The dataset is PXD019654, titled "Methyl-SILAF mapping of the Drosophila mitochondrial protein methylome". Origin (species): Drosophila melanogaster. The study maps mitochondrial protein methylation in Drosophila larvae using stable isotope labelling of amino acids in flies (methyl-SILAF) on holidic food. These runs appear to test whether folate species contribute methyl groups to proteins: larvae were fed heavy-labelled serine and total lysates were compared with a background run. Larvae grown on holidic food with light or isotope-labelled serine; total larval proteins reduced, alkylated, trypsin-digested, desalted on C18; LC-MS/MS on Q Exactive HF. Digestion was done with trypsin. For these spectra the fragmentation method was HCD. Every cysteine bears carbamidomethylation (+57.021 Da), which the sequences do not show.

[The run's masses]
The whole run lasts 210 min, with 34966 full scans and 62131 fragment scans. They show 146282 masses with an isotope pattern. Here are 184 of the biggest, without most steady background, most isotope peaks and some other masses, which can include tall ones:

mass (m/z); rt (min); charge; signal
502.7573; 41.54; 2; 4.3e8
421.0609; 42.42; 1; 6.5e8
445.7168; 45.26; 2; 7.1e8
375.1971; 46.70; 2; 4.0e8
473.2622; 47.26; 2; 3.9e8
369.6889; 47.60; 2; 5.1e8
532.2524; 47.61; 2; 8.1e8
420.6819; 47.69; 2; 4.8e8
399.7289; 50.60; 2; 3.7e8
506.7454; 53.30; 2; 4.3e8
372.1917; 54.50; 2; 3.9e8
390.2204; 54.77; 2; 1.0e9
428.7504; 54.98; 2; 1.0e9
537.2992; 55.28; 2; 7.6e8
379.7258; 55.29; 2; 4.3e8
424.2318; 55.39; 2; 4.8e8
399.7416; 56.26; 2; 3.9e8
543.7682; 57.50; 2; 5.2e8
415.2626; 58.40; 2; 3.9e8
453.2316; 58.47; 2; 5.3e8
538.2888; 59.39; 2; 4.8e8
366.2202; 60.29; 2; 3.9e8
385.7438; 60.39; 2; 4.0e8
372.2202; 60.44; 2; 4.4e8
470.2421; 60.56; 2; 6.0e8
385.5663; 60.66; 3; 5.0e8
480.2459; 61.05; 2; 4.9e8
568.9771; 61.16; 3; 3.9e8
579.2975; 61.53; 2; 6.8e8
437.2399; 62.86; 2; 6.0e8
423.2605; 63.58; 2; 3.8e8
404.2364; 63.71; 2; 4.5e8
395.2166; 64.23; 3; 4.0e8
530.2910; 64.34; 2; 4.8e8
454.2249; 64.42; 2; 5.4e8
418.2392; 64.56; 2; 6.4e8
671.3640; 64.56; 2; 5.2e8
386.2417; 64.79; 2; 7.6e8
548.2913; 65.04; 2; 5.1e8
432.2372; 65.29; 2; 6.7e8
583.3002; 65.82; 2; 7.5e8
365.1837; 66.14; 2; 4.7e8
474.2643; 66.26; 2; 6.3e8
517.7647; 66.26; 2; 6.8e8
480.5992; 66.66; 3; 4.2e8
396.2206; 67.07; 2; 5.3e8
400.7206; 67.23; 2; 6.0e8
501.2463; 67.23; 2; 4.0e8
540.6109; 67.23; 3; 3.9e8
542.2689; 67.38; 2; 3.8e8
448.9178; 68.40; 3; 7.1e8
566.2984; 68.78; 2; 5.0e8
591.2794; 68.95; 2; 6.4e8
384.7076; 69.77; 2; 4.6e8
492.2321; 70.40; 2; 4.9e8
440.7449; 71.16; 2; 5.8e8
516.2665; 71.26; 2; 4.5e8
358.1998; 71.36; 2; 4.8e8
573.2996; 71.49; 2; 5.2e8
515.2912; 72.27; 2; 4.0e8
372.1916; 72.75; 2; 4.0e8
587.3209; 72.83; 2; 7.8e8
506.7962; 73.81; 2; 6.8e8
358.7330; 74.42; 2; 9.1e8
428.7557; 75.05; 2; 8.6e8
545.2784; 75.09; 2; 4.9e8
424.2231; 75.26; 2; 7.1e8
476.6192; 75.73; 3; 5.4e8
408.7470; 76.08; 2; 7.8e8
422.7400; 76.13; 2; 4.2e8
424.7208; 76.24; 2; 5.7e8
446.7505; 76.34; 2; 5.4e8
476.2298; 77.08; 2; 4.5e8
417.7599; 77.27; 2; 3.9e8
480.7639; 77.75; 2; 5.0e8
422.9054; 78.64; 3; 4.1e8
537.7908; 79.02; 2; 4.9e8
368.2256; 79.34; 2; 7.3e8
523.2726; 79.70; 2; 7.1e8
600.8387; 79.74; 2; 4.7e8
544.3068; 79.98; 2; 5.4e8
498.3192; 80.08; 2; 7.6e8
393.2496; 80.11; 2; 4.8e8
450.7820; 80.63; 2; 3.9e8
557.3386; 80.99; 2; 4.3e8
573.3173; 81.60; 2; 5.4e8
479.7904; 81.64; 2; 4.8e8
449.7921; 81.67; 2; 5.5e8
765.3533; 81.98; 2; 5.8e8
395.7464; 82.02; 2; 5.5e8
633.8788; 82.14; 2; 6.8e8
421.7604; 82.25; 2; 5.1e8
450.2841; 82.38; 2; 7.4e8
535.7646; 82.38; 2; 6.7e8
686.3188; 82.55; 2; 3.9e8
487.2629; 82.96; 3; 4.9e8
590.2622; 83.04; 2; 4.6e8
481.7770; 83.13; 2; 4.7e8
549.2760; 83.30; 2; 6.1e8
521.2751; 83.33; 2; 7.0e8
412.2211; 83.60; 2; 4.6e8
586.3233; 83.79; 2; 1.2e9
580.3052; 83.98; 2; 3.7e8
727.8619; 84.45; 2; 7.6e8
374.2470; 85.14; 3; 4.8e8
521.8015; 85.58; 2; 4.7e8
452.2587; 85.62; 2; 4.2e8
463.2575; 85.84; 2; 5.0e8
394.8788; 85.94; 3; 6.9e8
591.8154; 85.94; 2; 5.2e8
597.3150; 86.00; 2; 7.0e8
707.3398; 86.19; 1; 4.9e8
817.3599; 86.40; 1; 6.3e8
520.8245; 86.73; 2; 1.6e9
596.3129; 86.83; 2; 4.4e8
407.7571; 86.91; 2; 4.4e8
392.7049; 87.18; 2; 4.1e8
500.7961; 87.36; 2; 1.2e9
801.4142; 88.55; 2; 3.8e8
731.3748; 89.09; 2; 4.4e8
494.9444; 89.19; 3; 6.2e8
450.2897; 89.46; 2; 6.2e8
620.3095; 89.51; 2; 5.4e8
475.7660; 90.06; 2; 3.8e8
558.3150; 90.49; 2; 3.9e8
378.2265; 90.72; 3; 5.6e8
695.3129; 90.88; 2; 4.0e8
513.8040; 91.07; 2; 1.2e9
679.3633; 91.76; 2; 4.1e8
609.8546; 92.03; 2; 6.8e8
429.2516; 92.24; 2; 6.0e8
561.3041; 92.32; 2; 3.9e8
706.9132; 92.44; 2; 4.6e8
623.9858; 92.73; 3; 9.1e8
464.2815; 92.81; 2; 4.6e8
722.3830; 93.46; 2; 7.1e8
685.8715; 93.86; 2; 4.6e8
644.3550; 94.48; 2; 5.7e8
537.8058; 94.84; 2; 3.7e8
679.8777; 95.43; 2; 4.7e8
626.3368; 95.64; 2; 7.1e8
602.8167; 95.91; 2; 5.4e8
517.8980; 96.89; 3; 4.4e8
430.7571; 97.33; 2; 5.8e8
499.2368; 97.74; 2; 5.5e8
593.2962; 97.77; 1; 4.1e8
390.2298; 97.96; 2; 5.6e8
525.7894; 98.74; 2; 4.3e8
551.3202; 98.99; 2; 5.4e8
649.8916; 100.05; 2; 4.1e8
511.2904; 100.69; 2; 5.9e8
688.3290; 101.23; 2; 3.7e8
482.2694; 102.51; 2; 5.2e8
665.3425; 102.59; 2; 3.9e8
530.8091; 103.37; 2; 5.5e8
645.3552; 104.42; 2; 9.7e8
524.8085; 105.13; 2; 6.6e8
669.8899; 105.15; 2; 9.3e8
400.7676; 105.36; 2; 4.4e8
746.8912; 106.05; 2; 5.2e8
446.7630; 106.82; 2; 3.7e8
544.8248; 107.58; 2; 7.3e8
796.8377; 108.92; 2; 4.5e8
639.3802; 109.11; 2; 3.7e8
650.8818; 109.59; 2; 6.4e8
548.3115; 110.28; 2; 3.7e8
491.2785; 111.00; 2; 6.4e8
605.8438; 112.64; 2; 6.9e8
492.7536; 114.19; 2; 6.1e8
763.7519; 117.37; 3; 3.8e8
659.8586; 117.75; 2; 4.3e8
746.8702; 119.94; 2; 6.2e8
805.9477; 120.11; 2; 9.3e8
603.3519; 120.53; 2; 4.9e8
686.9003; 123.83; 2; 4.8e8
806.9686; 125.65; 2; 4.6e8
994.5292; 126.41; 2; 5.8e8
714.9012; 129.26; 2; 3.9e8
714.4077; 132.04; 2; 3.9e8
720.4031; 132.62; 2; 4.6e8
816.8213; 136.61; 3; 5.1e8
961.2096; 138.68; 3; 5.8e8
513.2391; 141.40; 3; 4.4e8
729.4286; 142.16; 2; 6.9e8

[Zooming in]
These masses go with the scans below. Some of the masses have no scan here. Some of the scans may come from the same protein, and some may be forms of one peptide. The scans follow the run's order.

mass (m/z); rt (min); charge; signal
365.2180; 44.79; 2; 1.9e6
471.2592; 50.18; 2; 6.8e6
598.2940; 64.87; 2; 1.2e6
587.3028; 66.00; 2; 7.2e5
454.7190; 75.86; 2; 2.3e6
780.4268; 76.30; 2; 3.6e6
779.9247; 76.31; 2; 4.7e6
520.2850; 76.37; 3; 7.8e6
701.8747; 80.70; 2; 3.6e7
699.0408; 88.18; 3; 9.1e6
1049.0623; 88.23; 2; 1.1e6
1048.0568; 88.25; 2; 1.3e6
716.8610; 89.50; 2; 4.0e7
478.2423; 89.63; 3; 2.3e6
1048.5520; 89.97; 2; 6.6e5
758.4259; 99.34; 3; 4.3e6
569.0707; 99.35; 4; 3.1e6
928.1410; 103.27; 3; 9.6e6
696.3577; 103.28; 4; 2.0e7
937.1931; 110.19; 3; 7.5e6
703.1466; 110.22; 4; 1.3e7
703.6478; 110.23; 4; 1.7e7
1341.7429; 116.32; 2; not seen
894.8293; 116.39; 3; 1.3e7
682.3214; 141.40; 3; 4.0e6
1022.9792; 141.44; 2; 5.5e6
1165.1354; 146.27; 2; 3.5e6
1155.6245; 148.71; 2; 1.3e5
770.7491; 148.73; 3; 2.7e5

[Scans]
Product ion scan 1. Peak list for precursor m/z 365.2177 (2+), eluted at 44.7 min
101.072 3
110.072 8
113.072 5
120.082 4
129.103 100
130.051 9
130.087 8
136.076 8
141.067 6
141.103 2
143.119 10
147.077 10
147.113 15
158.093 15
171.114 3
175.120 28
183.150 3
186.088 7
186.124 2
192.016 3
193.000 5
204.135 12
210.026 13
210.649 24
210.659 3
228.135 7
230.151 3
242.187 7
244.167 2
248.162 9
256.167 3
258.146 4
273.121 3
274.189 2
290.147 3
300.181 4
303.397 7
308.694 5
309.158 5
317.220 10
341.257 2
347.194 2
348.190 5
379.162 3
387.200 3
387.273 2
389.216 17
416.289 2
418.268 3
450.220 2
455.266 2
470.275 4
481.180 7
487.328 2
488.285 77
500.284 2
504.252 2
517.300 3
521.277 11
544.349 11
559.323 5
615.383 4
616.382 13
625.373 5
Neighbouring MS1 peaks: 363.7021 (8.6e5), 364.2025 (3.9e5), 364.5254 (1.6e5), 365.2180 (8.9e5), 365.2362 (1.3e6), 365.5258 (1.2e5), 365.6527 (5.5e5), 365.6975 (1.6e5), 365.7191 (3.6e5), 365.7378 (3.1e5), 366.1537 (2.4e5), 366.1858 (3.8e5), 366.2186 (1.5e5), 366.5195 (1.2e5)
Proposed sequence: ANGAVIGK [strong]
Marked peaks:
mz,ion
129.10,y1-H2O
130.09,y1-NH3
147.11,y1
158.09,a2
186.09,b2
186.12,y2-H2O
204.14,y2
244.17,y5^2
317.22,y3
416.29,y4
487.33,y5
544.35,y6

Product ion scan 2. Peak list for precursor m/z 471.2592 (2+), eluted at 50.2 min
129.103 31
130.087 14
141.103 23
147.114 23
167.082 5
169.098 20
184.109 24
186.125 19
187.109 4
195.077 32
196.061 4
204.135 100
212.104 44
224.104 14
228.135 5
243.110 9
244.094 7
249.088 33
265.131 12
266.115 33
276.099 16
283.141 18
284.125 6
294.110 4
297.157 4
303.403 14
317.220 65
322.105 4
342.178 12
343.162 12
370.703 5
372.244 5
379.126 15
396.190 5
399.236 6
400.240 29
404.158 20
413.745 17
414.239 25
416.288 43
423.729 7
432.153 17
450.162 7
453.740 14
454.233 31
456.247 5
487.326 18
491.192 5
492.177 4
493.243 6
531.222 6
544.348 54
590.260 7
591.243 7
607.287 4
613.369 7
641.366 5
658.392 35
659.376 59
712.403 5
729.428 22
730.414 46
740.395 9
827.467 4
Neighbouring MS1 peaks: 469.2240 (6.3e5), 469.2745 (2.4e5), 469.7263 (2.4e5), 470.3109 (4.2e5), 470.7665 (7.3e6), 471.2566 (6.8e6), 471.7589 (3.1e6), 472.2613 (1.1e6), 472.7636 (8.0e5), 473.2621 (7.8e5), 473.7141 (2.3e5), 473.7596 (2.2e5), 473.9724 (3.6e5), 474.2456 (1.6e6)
Compared with scan 1, this peptide measures about 212.08 Da heavier. Recurring here: that scan's y1, y2, y3, y4, y5 and y6.
Proposed sequence: NPAN[Deamidated]GAVIGK [very strong]
Marked peaks:
mz,ion
129.10,y1-H2O
130.09,y1-NH3
141.10,internal-PA-CO
147.11,y1
169.10,internal-PA
184.11,a2
186.13,y2-H2O
187.11,y2-NH3
195.08,b2-NH3
204.14,y2
212.10,b2
228.14,internal-GAV
244.09,internal-AN[Deamidated]G
265.13,b3-H2O
266.12,b3-NH3
283.14,b3
284.13,internal-PAN[Deamidated]
317.22,y3
343.16,internal-N[Deamidated]GAV
414.24,y9^2
416.29,y4
487.33,y5
544.35,y6
607.29,b7-H2O
659.38,y7
730.41,y8
827.47,y9

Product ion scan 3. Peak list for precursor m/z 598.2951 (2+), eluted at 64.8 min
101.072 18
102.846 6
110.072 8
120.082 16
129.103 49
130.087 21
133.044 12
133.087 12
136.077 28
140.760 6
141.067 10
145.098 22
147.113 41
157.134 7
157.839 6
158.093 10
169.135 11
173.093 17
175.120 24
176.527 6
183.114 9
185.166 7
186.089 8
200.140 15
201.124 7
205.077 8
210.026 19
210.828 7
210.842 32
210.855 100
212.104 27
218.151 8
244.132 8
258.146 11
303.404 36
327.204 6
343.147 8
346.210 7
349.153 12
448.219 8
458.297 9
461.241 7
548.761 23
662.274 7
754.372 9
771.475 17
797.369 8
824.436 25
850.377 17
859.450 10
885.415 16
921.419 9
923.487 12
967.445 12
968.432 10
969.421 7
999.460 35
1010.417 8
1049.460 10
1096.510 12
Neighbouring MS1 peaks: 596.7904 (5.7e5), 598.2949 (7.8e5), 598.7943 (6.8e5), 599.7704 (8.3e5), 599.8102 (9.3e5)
Proposed sequence: VPNMTVADAQK, carrying a sodium ion in place of a proton (+21.982 Da) at an undetermined site [strong]
Marked peaks:
mz,ion
101.07,Imm-Q
129.10,y1-H2O
130.09,y1-NH3
147.11,y1
169.14,a2
258.15,y2-NH3
343.15,internal-PNM
346.21,y3
548.76,y10^2
754.37,y7
850.38,b8
885.42,y8
921.42,b9
999.46,y9
1096.51,y10

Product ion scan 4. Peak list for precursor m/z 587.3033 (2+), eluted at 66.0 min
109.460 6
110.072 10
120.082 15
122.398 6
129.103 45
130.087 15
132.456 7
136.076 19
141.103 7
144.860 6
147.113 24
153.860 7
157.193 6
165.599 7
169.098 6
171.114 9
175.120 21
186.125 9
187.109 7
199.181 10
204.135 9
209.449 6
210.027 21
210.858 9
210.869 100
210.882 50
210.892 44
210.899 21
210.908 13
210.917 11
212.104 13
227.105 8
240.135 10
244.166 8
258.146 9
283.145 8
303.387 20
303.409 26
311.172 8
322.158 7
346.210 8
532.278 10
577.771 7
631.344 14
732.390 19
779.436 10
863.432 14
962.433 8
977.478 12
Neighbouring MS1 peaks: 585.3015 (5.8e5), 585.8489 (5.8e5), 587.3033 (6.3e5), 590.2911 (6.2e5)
Relative to scan 3, the neutral mass is about 21.98 Da lighter. The peaks in common include that scan's y1 and y3. Moved by the same mass: that scan's y7 to 732.39, y8 to 863.43, y9 to 977.48.
Proposed sequence: VPNMTVADAQK [very strong]
Marked peaks:
mz,ion
129.10,y1-H2O
130.09,y1-NH3
147.11,y1
258.15,y2-NH3
311.17,b3
346.21,y3
532.28,y5
631.34,y6
732.39,y7
863.43,y8
977.48,y9

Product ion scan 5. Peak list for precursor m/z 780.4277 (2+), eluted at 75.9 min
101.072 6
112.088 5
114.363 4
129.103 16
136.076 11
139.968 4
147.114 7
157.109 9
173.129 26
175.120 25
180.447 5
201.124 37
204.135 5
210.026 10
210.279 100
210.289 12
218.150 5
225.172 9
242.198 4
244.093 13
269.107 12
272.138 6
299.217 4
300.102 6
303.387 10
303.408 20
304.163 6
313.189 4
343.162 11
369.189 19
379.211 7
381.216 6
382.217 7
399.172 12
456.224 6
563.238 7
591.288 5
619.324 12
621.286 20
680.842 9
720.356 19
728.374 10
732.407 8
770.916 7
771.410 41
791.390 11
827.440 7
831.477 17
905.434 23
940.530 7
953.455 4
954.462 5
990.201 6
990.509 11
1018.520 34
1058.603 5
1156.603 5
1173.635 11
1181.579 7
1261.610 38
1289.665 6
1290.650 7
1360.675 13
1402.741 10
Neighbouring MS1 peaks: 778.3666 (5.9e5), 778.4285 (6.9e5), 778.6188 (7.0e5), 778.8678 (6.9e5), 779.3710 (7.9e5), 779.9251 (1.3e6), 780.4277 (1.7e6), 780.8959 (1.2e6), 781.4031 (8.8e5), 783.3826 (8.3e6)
Proposed sequence: RIYGEIVPSASPNR isolated at M+1 [very strong]
Marked peaks:
mz,ion
112.09,Imm-R-NH3
136.08,Imm-Y
157.11,y1-H2O
175.12,y1
242.20,a2
272.14,y2-NH3
343.16,internal-PSAS
369.19,y3-NH3
456.22,y4-NH3
619.32,b5
728.37,y7
732.41,b6
770.92,precursor-H2O^2
771.41,precursor-NH3^2
827.44,y8
831.48,b7
940.53,y9
1156.60,b11-NH3
1173.64,b11
1289.67,y12
1402.74,y13

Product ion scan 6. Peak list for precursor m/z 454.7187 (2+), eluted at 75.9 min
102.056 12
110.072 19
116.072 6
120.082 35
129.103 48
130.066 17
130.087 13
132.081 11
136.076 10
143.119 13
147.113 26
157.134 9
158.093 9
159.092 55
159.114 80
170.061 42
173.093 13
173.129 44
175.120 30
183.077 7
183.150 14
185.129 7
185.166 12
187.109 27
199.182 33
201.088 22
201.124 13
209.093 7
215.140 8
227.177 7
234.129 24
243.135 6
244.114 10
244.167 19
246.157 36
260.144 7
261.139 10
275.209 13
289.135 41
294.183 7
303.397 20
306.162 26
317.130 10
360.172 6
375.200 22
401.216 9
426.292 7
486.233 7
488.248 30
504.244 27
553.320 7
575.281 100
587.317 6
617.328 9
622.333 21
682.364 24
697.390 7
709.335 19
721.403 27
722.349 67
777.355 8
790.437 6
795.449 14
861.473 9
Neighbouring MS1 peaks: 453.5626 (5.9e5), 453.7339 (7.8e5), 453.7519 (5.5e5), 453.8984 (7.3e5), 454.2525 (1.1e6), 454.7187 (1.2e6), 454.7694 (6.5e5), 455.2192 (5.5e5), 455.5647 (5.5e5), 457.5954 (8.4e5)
Proposed sequence: WFAEEAR [very strong]
Marked peaks:
mz,ion
102.06,Imm-E
120.08,Imm-F
158.09,y1-NH3
159.09,Imm-W
175.12,y1
244.11,y4-NH3^2
246.16,y2
306.16,a2
375.20,y3
486.23,y4-H2O
504.24,y4
575.28,y5
722.35,y6

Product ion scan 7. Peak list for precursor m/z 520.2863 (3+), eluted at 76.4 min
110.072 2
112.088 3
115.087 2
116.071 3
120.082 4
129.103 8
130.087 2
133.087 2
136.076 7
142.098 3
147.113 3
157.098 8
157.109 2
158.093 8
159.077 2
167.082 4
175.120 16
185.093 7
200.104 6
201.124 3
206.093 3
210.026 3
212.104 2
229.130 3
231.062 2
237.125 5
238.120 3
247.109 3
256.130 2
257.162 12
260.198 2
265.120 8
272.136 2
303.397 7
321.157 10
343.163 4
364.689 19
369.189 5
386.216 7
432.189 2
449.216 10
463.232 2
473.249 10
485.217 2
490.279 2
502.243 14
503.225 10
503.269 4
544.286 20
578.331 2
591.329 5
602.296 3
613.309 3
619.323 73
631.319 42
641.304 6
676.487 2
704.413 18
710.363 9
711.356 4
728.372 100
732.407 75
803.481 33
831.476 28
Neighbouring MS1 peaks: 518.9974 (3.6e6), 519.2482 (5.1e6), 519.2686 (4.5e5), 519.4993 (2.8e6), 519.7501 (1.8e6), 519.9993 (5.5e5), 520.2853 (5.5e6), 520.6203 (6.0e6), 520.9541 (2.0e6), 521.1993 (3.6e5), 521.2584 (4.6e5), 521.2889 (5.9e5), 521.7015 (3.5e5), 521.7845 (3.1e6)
Proposed sequence: RIYGEIVPSASPNR [very strong]
Marked peaks:
mz,ion
112.09,Imm-R-NH3
136.08,Imm-Y
157.10,internal-PS-CO
157.11,y1-H2O
158.09,y1-NH3
159.08,internal-SA
167.08,internal-PS-H2O
175.12,y1
185.09,internal-PS
212.10,internal-PN
237.13,y4^2
238.12,internal-PSA-H2O
256.13,internal-PSA
272.14,y2-NH3
343.16,internal-PSAS
364.69,y7^2
369.19,y3-NH3
386.22,y3
473.25,y4
490.28,b4
544.29,y5
591.33,a5
602.30,b5-NH3
613.31,y6-H2O
619.32,b5
631.32,y6
704.41,a6
710.36,y7-H2O
728.37,y7
732.41,b6
803.48,a7
831.48,b7

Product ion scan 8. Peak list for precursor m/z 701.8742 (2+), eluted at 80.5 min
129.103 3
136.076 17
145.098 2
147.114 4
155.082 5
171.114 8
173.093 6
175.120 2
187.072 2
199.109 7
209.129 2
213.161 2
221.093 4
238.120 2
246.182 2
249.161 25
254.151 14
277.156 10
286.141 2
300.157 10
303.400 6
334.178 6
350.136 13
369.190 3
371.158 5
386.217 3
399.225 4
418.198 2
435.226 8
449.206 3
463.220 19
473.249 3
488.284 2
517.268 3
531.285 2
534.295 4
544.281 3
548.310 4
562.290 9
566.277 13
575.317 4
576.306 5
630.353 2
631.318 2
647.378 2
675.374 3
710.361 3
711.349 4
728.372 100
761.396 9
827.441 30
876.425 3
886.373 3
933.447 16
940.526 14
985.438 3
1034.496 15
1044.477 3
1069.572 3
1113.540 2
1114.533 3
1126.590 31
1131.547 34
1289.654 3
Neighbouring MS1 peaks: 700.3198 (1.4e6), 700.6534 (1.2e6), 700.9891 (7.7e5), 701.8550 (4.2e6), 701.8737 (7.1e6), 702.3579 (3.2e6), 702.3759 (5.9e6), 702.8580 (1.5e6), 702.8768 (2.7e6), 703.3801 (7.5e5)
Compared with scan 7, this peptide measures about 156.10 Da lighter. The peaks in common include scan 7's y1, y3, y4, y5, y6 and y7. Moved by the same mass: that scan's b4 to 334.18 (b3 here), b5 to 463.22 (b4 here), b6 to 576.31 (b5 here), b7 to 675.37 (b6 here).
Proposed sequence: IYGEIVPSASPNR [very strong]
Marked peaks:
mz,ion
136.08,Imm-Y
175.12,y1
187.07,internal-GE
213.16,internal-IV
221.09,internal-YG
249.16,a2
277.16,b2
300.16,internal-GEI
334.18,b3
350.14,internal-YGE
369.19,y3-NH3
386.22,y3
399.23,internal-GEIV
435.23,a4
463.22,b4
473.25,y4
544.28,y5
548.31,a5
576.31,b5
631.32,y6
647.38,a6
675.37,b6
710.36,y7-H2O
711.35,y7-NH3
728.37,y7
827.44,y8
940.53,y9
1069.57,y10
1126.59,y11
1289.65,y12
Probably co-isolated: ATVPTGDWSNQVK [z=2] - y1 147.11, b2 173.09, y2 246.18, y4 488.28, y5 575.32, y6 761.40, y7 876.43, y8 933.45, y9 1034.50, y10 1131.55

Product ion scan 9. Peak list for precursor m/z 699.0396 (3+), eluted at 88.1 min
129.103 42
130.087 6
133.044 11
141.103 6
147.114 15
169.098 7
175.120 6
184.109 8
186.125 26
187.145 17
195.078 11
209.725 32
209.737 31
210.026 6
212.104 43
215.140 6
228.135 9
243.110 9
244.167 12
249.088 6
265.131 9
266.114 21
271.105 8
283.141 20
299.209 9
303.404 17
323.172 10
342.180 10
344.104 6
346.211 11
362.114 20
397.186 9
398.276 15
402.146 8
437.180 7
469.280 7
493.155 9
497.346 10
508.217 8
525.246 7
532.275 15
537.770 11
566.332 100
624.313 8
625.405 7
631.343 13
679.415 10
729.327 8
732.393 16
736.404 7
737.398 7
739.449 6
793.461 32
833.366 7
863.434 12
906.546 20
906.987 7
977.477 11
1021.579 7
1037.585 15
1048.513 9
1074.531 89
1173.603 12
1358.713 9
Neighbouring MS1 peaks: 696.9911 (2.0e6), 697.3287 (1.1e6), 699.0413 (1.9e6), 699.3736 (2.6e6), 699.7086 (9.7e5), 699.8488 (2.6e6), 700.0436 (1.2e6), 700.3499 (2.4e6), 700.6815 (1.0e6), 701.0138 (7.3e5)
Compared with scan 4, the neutral mass is about 921.50 Da heavier. Shared peaks include that scan's y1, y3, y5, y6, y7, y8 and y9.
Proposed sequence: NPANGAVIGKVPNMTVADAQK [very strong]
Marked peaks:
mz,ion
129.10,y1-H2O
130.09,y1-NH3
141.10,internal-PA-CO
147.11,y1
169.10,internal-PA
184.11,a2
186.13,internal-GK
195.08,b2-NH3
212.10,b2
228.14,internal-GAV
243.11,internal-ANG
265.13,b3-H2O
266.11,b3-NH3
283.14,b3
299.21,internal-IGK
342.18,internal-NGAV
346.21,y3
397.19,b4
398.28,internal-VIGK
437.18,b5-NH3
508.22,b6-NH3
525.25,b6
532.28,y5
537.77,y10^2
624.31,b7
631.34,y6
732.39,y7
736.40,y14^2
737.40,b8
863.43,y8
906.99,y18^2
977.48,y9
1021.58,b11
1074.53,y10
1173.60,y11
1358.71,y13
Probably co-isolated: NSCMINIPPGAPK [z=2] - y2 244.17, b3 362.11, y5 469.28, b4 493.16, y6 566.33, y7 679.42, y8 793.46, b7 833.37, y9 906.55, y10 1037.59

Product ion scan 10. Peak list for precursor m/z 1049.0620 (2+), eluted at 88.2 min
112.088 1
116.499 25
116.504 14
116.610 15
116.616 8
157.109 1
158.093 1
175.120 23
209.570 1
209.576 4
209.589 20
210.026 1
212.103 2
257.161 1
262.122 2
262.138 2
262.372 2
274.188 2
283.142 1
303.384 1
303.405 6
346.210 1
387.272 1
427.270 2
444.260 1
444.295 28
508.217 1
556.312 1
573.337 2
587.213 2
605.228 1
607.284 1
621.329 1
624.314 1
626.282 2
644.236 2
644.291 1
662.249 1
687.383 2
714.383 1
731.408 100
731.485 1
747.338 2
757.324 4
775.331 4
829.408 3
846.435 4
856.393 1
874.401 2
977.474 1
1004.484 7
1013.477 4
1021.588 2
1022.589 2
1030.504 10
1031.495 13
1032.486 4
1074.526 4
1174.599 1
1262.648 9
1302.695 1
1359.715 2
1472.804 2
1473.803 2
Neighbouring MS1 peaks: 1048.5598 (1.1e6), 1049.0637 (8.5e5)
Proposed sequence: NPANGAVIGKVPNMTVADAQK isolated at M+2 [moderate]
Marked peaks:
mz,ion
212.10,b2
257.16,y2-H2O
283.14,b3
346.21,y3
508.22,b6-NH3
607.28,b7-NH3
624.31,b7
714.38,y7-H2O
977.47,y9
1021.59,b11
1022.59,b11 iso1
1074.53,y10

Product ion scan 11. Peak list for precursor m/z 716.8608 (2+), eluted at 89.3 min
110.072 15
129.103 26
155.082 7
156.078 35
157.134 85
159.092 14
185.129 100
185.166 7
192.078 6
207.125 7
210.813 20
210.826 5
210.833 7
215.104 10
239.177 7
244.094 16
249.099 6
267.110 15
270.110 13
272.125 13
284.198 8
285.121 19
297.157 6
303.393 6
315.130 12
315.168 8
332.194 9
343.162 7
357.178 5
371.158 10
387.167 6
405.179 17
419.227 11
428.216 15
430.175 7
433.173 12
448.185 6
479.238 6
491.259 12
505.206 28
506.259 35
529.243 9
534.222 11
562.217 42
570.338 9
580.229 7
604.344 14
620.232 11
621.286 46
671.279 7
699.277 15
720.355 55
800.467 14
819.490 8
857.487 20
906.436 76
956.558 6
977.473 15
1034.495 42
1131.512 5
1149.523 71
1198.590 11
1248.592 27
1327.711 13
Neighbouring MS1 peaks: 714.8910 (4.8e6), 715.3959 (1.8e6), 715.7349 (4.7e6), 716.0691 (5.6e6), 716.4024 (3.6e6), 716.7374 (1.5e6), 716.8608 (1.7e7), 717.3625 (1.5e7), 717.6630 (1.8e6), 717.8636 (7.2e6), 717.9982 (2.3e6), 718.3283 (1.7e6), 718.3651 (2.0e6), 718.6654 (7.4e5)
Proposed sequence: ALVDGAWVDSSNAK [very strong]
Marked peaks:
mz,ion
129.10,y1-H2O
157.13,a2
159.09,Imm-W
185.13,b2
215.10,internal-VD
244.09,internal-DGA
272.13,internal-VDG
284.20,b3
315.17,y3-NH3
332.19,y3
343.16,internal-VDGA
419.23,y4
430.18,internal-DGAW
506.26,y5
621.29,y6
720.36,y7
906.44,y8
977.47,y9
1034.50,y10
1131.51,y11-H2O
1149.52,y11
1248.59,y12
Probably co-isolated: LKVNAGHVPGTDVGPVISAASR [z=3] - y5 491.26, y6 604.34, y8 800.47, b8 819.49, y9 857.49, y10 956.56

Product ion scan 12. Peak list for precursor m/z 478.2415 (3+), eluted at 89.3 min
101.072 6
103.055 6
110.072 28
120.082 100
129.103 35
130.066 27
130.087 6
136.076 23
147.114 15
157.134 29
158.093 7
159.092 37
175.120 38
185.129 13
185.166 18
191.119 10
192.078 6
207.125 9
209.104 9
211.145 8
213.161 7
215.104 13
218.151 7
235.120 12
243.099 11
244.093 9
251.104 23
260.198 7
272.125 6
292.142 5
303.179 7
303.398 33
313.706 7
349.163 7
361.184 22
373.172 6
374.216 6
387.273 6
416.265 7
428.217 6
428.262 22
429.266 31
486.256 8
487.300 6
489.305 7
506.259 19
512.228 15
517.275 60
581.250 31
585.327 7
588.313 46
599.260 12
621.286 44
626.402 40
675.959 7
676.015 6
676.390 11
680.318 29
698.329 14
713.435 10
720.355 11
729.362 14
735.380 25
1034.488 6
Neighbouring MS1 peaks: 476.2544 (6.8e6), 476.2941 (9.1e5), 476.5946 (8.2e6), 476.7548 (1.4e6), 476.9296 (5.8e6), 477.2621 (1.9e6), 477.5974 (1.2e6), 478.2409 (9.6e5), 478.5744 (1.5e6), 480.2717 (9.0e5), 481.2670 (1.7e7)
Same neutral mass as scan 11, in a different charge state and at about the same time. Shared peaks include that scan's b2, y5, y6, y7 and y10.
Proposed sequence: ALVDGAWVDSSNAK [very strong]
Marked peaks:
mz,ion
129.10,y1-H2O
130.09,y1-NH3
147.11,y1
157.13,a2
159.09,Imm-W
185.13,b2
218.15,y2
506.26,y5
621.29,y6
720.36,y7
1034.49,y10

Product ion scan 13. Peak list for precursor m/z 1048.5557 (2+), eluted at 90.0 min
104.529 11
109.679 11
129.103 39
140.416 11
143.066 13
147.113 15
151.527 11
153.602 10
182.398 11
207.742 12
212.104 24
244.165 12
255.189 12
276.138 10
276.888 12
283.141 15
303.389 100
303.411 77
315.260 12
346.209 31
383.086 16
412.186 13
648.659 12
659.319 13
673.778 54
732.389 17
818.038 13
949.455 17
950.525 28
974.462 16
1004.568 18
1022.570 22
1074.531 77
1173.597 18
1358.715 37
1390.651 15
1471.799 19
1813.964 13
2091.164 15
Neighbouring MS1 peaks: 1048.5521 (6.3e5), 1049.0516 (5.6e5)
Compared with scan 9, this peptide measures about 1.00 Da heavier. The peaks in common include scan 9's b2, b3, y1, y3, y7, y10, y11 and y13. Shifted by that mass: scan 9's b11 to 1022.57.
Proposed sequence: NPAN[Deamidated]GAVIGKVPNMTVADAQK [strong]
Marked peaks:
mz,ion
129.10,y1-H2O
147.11,y1
212.10,b2
283.14,b3
346.21,y3
412.19,internal-PAN[Deamidated]GA
732.39,y7
1022.57,b11
1074.53,y10
1173.60,y11
1358.72,y13
1471.80,y14
1813.96,y18

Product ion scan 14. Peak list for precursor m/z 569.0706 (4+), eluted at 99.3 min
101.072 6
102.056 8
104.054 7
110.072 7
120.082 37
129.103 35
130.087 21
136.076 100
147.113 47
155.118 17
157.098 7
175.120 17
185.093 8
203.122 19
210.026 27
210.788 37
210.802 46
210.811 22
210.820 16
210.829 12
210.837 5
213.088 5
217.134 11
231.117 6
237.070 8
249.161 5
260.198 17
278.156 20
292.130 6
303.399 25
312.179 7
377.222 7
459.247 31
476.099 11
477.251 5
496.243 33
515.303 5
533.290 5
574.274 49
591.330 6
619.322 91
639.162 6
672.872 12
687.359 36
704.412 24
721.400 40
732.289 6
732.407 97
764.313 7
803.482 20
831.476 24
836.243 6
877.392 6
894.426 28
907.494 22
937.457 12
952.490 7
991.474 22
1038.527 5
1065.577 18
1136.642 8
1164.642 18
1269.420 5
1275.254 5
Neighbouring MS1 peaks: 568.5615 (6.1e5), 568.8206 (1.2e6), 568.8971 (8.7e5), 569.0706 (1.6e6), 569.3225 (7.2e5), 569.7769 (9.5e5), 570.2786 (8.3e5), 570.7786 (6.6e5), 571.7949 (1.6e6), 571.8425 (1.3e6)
Proposed sequence: RIYGEIVPSASPNREIIVMK isolated at M+1 [strong]
Marked peaks:
mz,ion
102.06,Imm-E
104.05,Imm-M
129.10,y1-H2O
130.09,y1-NH3
136.08,Imm-Y
147.11,y1
217.13,b3^2
278.16,y2
377.22,y3
591.33,a5
619.32,b5
672.87,y12^2
704.41,a6
721.40,y13^2
732.41,b6
803.48,a7
831.48,b7

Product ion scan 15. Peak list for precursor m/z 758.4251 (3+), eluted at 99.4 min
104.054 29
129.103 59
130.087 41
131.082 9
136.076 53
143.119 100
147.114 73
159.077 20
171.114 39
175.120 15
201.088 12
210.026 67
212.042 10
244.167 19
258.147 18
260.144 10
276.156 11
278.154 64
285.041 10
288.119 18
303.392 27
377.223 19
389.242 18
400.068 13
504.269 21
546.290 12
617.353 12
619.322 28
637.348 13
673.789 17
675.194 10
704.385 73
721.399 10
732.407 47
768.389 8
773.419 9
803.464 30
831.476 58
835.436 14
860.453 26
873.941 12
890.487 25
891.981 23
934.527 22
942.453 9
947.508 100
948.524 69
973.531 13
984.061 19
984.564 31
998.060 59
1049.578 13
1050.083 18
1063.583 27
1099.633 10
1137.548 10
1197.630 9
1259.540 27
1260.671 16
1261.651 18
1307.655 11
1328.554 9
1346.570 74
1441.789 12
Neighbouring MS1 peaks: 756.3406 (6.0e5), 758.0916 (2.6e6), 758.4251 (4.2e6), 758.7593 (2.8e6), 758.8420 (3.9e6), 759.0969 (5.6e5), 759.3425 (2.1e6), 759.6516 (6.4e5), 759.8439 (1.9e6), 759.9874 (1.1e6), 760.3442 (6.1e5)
Proposed sequence: RIYGEIVPSASPNREIIVMK isolated at M+1 [strong]
Marked peaks:
mz,ion
104.05,Imm-M
129.10,y1-H2O
130.09,y1-NH3
136.08,Imm-Y
147.11,y1
260.14,y2-H2O
278.15,y2
377.22,y3
619.32,b5
721.40,y13^2
732.41,b6
831.48,b7
835.44,b15^2
891.98,b16^2
948.52,b17^2
984.56,y8-H2O
998.06,b18^2
1049.58,y19-H2O^2
1050.08,y19-H2O^2 iso1
1063.58,b19^2
1099.63,y9
1441.79,y13

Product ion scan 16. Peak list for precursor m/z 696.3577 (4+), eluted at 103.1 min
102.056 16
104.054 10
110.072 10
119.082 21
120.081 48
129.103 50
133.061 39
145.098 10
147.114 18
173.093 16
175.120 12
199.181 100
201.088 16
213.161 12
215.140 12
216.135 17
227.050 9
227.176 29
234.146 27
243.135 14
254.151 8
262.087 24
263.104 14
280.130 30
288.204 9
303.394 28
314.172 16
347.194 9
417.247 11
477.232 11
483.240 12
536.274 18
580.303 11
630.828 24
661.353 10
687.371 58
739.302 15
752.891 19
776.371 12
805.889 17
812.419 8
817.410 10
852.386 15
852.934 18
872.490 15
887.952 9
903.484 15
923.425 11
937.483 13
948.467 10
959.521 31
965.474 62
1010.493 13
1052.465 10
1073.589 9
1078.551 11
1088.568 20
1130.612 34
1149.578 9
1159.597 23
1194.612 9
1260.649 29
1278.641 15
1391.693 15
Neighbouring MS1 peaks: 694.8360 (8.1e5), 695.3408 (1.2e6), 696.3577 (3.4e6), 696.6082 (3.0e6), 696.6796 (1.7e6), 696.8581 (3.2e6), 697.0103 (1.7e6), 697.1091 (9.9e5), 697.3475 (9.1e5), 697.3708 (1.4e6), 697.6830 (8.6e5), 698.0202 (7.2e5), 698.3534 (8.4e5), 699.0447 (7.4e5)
Proposed sequence: LIEQHSQEIAEIMTAESGKPINESK [very strong]
Marked peaks:
mz,ion
102.06,Imm-E
104.05,Imm-M
110.07,Imm-H
129.10,y1-H2O
147.11,y1
173.09,y3-H2O^2
199.18,a2
201.09,internal-AE
215.14,internal-IE-CO
216.14,y2-H2O
227.18,b2
234.15,y2
243.14,internal-IE
314.17,internal-EIA
477.23,y4
483.24,b8^2
536.27,y10-NH3^2
580.30,y11^2
630.83,y12^2
687.37,y6
752.89,y14^2
812.42,b14^2
817.41,y15^2
852.93,y16^2
872.49,y8
937.48,a8
959.52,y9
965.47,b8
1078.55,b9
1088.57,y10
1159.60,y11
1260.65,y12
1278.64,b11

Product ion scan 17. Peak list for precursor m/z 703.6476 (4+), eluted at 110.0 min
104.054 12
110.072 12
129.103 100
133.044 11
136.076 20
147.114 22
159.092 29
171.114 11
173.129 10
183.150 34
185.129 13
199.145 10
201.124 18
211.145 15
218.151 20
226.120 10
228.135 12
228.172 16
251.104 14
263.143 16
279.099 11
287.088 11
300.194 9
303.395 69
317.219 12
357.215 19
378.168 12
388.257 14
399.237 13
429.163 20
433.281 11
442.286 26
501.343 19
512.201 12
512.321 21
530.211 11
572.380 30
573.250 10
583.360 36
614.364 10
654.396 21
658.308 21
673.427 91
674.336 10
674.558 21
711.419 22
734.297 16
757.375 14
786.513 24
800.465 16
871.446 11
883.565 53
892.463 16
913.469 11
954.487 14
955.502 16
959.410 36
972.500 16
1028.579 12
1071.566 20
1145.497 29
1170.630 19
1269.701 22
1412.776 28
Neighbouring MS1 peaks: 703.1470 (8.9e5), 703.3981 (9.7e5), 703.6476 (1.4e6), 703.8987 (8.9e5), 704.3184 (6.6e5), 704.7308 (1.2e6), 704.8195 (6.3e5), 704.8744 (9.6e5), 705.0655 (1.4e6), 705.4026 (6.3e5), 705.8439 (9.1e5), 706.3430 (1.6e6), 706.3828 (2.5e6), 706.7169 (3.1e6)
Proposed sequence: KAGAALAAGCTVVVKPSEDTPLTALAVAK isolated at M+2 [very strong]
Marked peaks:
mz,ion
129.10,y1-H2O
133.04,Imm-C(cam)
147.11,y1
171.11,internal-AV
183.15,internal-PL-CO
185.13,internal-AL
199.15,internal-VV
201.12,y2-NH3
211.15,internal-PL
218.15,y2
228.17,internal-VK
300.19,y3-NH3
317.22,y3
357.22,internal-TALA
388.26,y4
399.24,b5
429.16,internal-PSED
433.28,y9-H2O^2
442.29,y9^2
501.34,y5
512.32,b6
530.21,internal-PSEDT
572.38,y6
583.36,b7
654.40,b8
673.43,y7
711.42,b9
786.51,y8
871.45,b10
883.57,y9
954.49,b11-H2O
972.50,b11
1071.57,b12
1170.63,b13
1269.70,b14
1412.78,y14

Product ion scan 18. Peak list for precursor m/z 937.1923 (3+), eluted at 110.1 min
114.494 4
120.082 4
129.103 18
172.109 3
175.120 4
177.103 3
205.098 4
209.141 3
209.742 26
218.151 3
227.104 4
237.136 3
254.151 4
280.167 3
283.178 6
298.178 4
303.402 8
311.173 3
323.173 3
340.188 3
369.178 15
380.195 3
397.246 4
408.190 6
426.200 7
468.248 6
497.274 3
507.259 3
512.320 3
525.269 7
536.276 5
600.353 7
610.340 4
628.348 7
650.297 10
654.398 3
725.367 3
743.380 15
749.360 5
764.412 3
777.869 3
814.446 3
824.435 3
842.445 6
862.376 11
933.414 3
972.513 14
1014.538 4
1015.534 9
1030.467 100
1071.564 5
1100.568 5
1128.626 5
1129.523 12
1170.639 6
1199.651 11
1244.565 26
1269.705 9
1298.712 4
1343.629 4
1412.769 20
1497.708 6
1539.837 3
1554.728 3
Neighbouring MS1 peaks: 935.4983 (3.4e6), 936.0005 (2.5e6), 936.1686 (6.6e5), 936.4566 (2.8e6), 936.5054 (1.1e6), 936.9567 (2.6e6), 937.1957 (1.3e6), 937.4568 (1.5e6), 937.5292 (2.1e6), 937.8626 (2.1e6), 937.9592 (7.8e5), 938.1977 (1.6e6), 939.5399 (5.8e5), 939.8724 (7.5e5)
Proposed sequence: KAGAALAAGCTVVVKPSEDTPLTALAVAK [strong]
Marked peaks:
mz,ion
129.10,y1-H2O
218.15,y2
283.18,b7-H2O^2
311.17,b4-NH3
512.32,b6
654.40,b8
1071.56,b12
1170.64,b13
1269.71,b14
1412.77,y14

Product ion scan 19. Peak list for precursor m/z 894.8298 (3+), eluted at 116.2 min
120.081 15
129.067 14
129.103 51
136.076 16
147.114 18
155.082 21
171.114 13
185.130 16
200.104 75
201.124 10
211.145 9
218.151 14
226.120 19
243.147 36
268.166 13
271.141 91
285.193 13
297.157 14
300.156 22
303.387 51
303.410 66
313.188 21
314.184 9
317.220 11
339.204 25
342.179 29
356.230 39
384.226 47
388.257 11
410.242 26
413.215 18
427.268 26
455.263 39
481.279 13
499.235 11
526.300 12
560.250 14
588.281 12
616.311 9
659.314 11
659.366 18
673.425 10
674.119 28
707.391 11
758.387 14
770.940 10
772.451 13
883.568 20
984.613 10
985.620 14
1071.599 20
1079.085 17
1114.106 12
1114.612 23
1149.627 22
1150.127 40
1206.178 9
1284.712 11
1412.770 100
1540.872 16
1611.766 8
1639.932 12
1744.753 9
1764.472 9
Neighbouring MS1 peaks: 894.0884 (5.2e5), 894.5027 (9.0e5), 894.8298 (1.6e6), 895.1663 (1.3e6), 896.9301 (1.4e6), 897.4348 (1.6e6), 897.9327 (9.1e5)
Proposed sequence: AGAALAAGCTVVVKPSEDTPLTALAVAK isolated at M+1 [very strong]
Marked peaks:
mz,ion
129.07,b2
129.10,y1-H2O
147.11,y1
200.10,b3
201.12,y2-NH3
218.15,y2
243.15,a4
271.14,b4
313.19,internal-KPS
317.22,y3
356.23,a5
384.23,b5
388.26,y4
427.27,a6
455.26,b6
526.30,b7
673.43,y7
770.94,y15^2
883.57,y9
984.61,y10
985.62,y10 iso1
1114.11,y22^2
1114.61,y22^2 iso1
1149.63,y23^2
1150.13,y23^2 iso1
1206.18,y24^2
1412.77,y14
1540.87,y15
1639.93,y16

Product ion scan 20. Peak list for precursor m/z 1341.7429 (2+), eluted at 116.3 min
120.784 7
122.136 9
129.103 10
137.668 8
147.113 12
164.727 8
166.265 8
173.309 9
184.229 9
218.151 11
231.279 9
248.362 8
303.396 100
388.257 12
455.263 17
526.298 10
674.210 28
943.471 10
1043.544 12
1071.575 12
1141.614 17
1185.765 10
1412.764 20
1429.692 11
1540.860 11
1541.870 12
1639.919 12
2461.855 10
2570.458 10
Proposed sequence: AGAALAAGCTVVVKPSEDTPLTALAVAK isolated at M+1 [strong]
Marked peaks:
mz,ion
129.10,y1-H2O
147.11,y1
218.15,y2
388.26,y4
455.26,b6
526.30,b7
943.47,b11
1141.61,b13
1412.76,y14
1540.86,y15
1541.87,y15 iso1
1639.92,y16

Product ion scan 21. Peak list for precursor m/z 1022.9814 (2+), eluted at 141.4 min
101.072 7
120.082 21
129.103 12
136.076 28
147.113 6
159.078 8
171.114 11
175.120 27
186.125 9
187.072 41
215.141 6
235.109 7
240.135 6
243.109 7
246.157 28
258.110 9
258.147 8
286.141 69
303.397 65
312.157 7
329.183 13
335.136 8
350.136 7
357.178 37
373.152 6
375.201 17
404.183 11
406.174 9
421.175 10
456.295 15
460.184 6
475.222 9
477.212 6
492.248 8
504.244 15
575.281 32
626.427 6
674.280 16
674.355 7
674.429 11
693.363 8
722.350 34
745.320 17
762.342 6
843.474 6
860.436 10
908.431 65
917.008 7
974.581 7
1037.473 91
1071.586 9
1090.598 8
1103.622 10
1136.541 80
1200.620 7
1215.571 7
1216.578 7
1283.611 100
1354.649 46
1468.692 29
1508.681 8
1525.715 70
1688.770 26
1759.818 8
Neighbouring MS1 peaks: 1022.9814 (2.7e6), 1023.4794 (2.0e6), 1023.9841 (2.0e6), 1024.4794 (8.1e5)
Compared with scan 6, this peptide measures about 1136.53 Da heavier. Recurring here: scan 6's y1, y2, y3, y4, y5 and y6.
Proposed sequence: GEVAYGNAFVEWFAEEAR [very strong]
Marked peaks:
mz,ion
120.08,Imm-F
136.08,Imm-Y
159.08,a2
171.11,internal-VA
175.12,y1
187.07,b2
235.11,internal-AY
243.11,internal-GNA
246.16,y2
258.15,a3
286.14,b3
329.18,a4
335.14,internal-YGN
357.18,b4
375.20,y3
406.17,internal-AYGN
504.24,y4
575.28,y5
674.28,b7-NH3
722.35,y6
745.32,b8-NH3
762.34,b8
908.43,y7
1037.47,y8
1136.54,y9
1283.61,y10
1354.65,y11
1468.69,y12
1508.68,y13-NH3
1525.72,y13
1688.77,y14
1759.82,y15

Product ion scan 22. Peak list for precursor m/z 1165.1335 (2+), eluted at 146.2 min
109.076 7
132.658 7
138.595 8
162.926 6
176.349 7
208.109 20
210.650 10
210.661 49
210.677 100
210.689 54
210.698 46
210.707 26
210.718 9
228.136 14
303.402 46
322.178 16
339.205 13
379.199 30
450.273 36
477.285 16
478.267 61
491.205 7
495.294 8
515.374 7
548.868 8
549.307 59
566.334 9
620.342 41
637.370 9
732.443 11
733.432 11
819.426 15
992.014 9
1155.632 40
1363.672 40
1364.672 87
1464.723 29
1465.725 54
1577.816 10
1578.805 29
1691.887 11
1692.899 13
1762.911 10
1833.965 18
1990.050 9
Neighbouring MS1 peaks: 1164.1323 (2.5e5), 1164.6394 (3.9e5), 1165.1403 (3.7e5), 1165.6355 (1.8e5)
Proposed sequence: QPIGVAALITPWN[Deamidated]FPMAMITR isolated at M+1 [moderate]; or QPIGVAALITPWNFPMAMITR isolated at M+2 [very weak]
The extra dalton could be deamidation or an isotope peak.
Marked peaks (first sequence):
mz,ion
208.11,b2-H2O
228.14,internal-GVA
322.18,b3-NH3
339.21,b3
379.20,b4-NH3
477.29,b5-H2O
478.27,b5-NH3
495.29,b5
549.31,b6-NH3
566.33,b6
620.34,b7-NH3
637.37,b7
732.44,b8-H2O
733.43,b8-NH3
819.43,y7
1155.63,precursor-H2O^2
1364.67,y11
1465.73,y12
1578.81,y13
1691.89,y14
1692.90,y14 iso1
1762.91,y15
1833.97,y16
1990.05,y18

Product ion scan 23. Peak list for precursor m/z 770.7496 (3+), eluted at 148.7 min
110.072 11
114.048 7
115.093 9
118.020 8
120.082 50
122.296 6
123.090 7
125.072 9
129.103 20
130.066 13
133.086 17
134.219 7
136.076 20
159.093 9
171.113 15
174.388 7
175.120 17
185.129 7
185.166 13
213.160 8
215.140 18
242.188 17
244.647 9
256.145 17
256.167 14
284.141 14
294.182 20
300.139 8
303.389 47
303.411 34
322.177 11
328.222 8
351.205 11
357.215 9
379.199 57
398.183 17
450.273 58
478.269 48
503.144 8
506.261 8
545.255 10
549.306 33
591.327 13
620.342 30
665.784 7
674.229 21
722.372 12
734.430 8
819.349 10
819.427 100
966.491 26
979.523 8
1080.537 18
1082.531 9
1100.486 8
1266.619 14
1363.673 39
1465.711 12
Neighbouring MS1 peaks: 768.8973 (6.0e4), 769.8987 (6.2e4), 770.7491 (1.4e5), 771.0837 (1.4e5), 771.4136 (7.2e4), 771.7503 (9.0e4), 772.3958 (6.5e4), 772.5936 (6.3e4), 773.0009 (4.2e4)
Proposed sequence: [Gln->pyro-Glu]-QPIGVAALITPWNFPMAMITR [very strong]
Marked peaks:
mz,ion
120.08,Imm-F
159.09,Imm-W
171.11,internal-IG
175.12,y1
185.13,internal-AL
215.14,internal-IT
256.15,internal-PW-CO
256.17,internal-AAL
284.14,internal-PW
294.18,a3
300.14,internal-PMA
322.18,b3
328.22,internal-LIT
351.21,a4
379.20,b4
398.18,internal-PWN
450.27,a5
478.27,b5
545.26,internal-PWNF
549.31,b6
591.33,y5
620.34,b7
722.37,y6
819.43,y7
966.49,y8
1080.54,y9
1266.62,y10
1363.67,y11

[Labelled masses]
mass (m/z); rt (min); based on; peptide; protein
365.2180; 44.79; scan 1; ANGAVIGK; Ssadh
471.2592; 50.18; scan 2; NPAN[Deamidated]GAVIGK; Ssadh
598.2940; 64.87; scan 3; VPNMTVADAQK, carrying a sodium ion in place of a proton (+21.982 Da) at an undetermined site; Ssadh
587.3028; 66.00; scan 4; VPNMTVADAQK; Ssadh
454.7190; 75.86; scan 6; WFAEEAR; Ssadh
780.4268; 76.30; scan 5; RIYGEIVPSASPNR isolated at M+1; Ssadh
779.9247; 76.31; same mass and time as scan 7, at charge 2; RIYGEIVPSASPNR; Ssadh
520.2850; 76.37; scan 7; RIYGEIVPSASPNR; Ssadh
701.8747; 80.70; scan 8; IYGEIVPSASPNR; Ssadh
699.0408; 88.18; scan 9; NPANGAVIGKVPNMTVADAQK; Ssadh
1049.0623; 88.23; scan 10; NPANGAVIGKVPNMTVADAQK isolated at M+2 (uncertain); Ssadh, if the peptide is right
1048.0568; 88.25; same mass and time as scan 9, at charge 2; NPANGAVIGKVPNMTVADAQK; Ssadh
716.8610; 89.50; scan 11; ALVDGAWVDSSNAK; Ssadh
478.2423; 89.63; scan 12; ALVDGAWVDSSNAK; Ssadh
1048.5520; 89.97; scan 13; NPAN[Deamidated]GAVIGKVPNMTVADAQK; Ssadh
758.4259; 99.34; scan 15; RIYGEIVPSASPNREIIVMK isolated at M+1; Ssadh
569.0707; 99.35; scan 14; RIYGEIVPSASPNREIIVMK isolated at M+1; Ssadh
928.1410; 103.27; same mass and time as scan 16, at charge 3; LIEQHSQEIAEIMTAESGKPINESK; Ssadh
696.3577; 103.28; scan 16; LIEQHSQEIAEIMTAESGKPINESK; Ssadh
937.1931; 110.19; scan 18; KAGAALAAGCTVVVKPSEDTPLTALAVAK; Ssadh
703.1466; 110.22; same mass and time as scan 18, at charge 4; KAGAALAAGCTVVVKPSEDTPLTALAVAK; Ssadh
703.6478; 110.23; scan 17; KAGAALAAGCTVVVKPSEDTPLTALAVAK isolated at M+2; Ssadh
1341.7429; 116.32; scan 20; AGAALAAGCTVVVKPSEDTPLTALAVAK isolated at M+1; Ssadh
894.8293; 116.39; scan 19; AGAALAAGCTVVVKPSEDTPLTALAVAK isolated at M+1; Ssadh
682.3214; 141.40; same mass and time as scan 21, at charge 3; GEVAYGNAFVEWFAEEAR; Ssadh
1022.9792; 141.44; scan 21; GEVAYGNAFVEWFAEEAR; Ssadh
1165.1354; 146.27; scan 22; QPIGVAALITPWN[Deamidated]FPMAMITR isolated at M+1 (uncertain); Ssadh
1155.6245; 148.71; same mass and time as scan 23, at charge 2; [Gln->pyro-Glu]-QPIGVAALITPWNFPMAMITR; Ssadh
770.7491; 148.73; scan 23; [Gln->pyro-Glu]-QPIGVAALITPWNFPMAMITR; Ssadh

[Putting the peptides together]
- Scans 1, 2, 3, 4, 5, 6, 7, 8, 9, 11, 12, 13, 14, 15, 16, 17, 18, 19, 20, 21, 22 and 23: 14 peptides of Succinate-semialdehyde dehydrogenase (Ssadh, Q9VBP6). These scans cover residues 31-44, 51-71 and 103-215 of its 509 residues. Scan 10 may belong here too.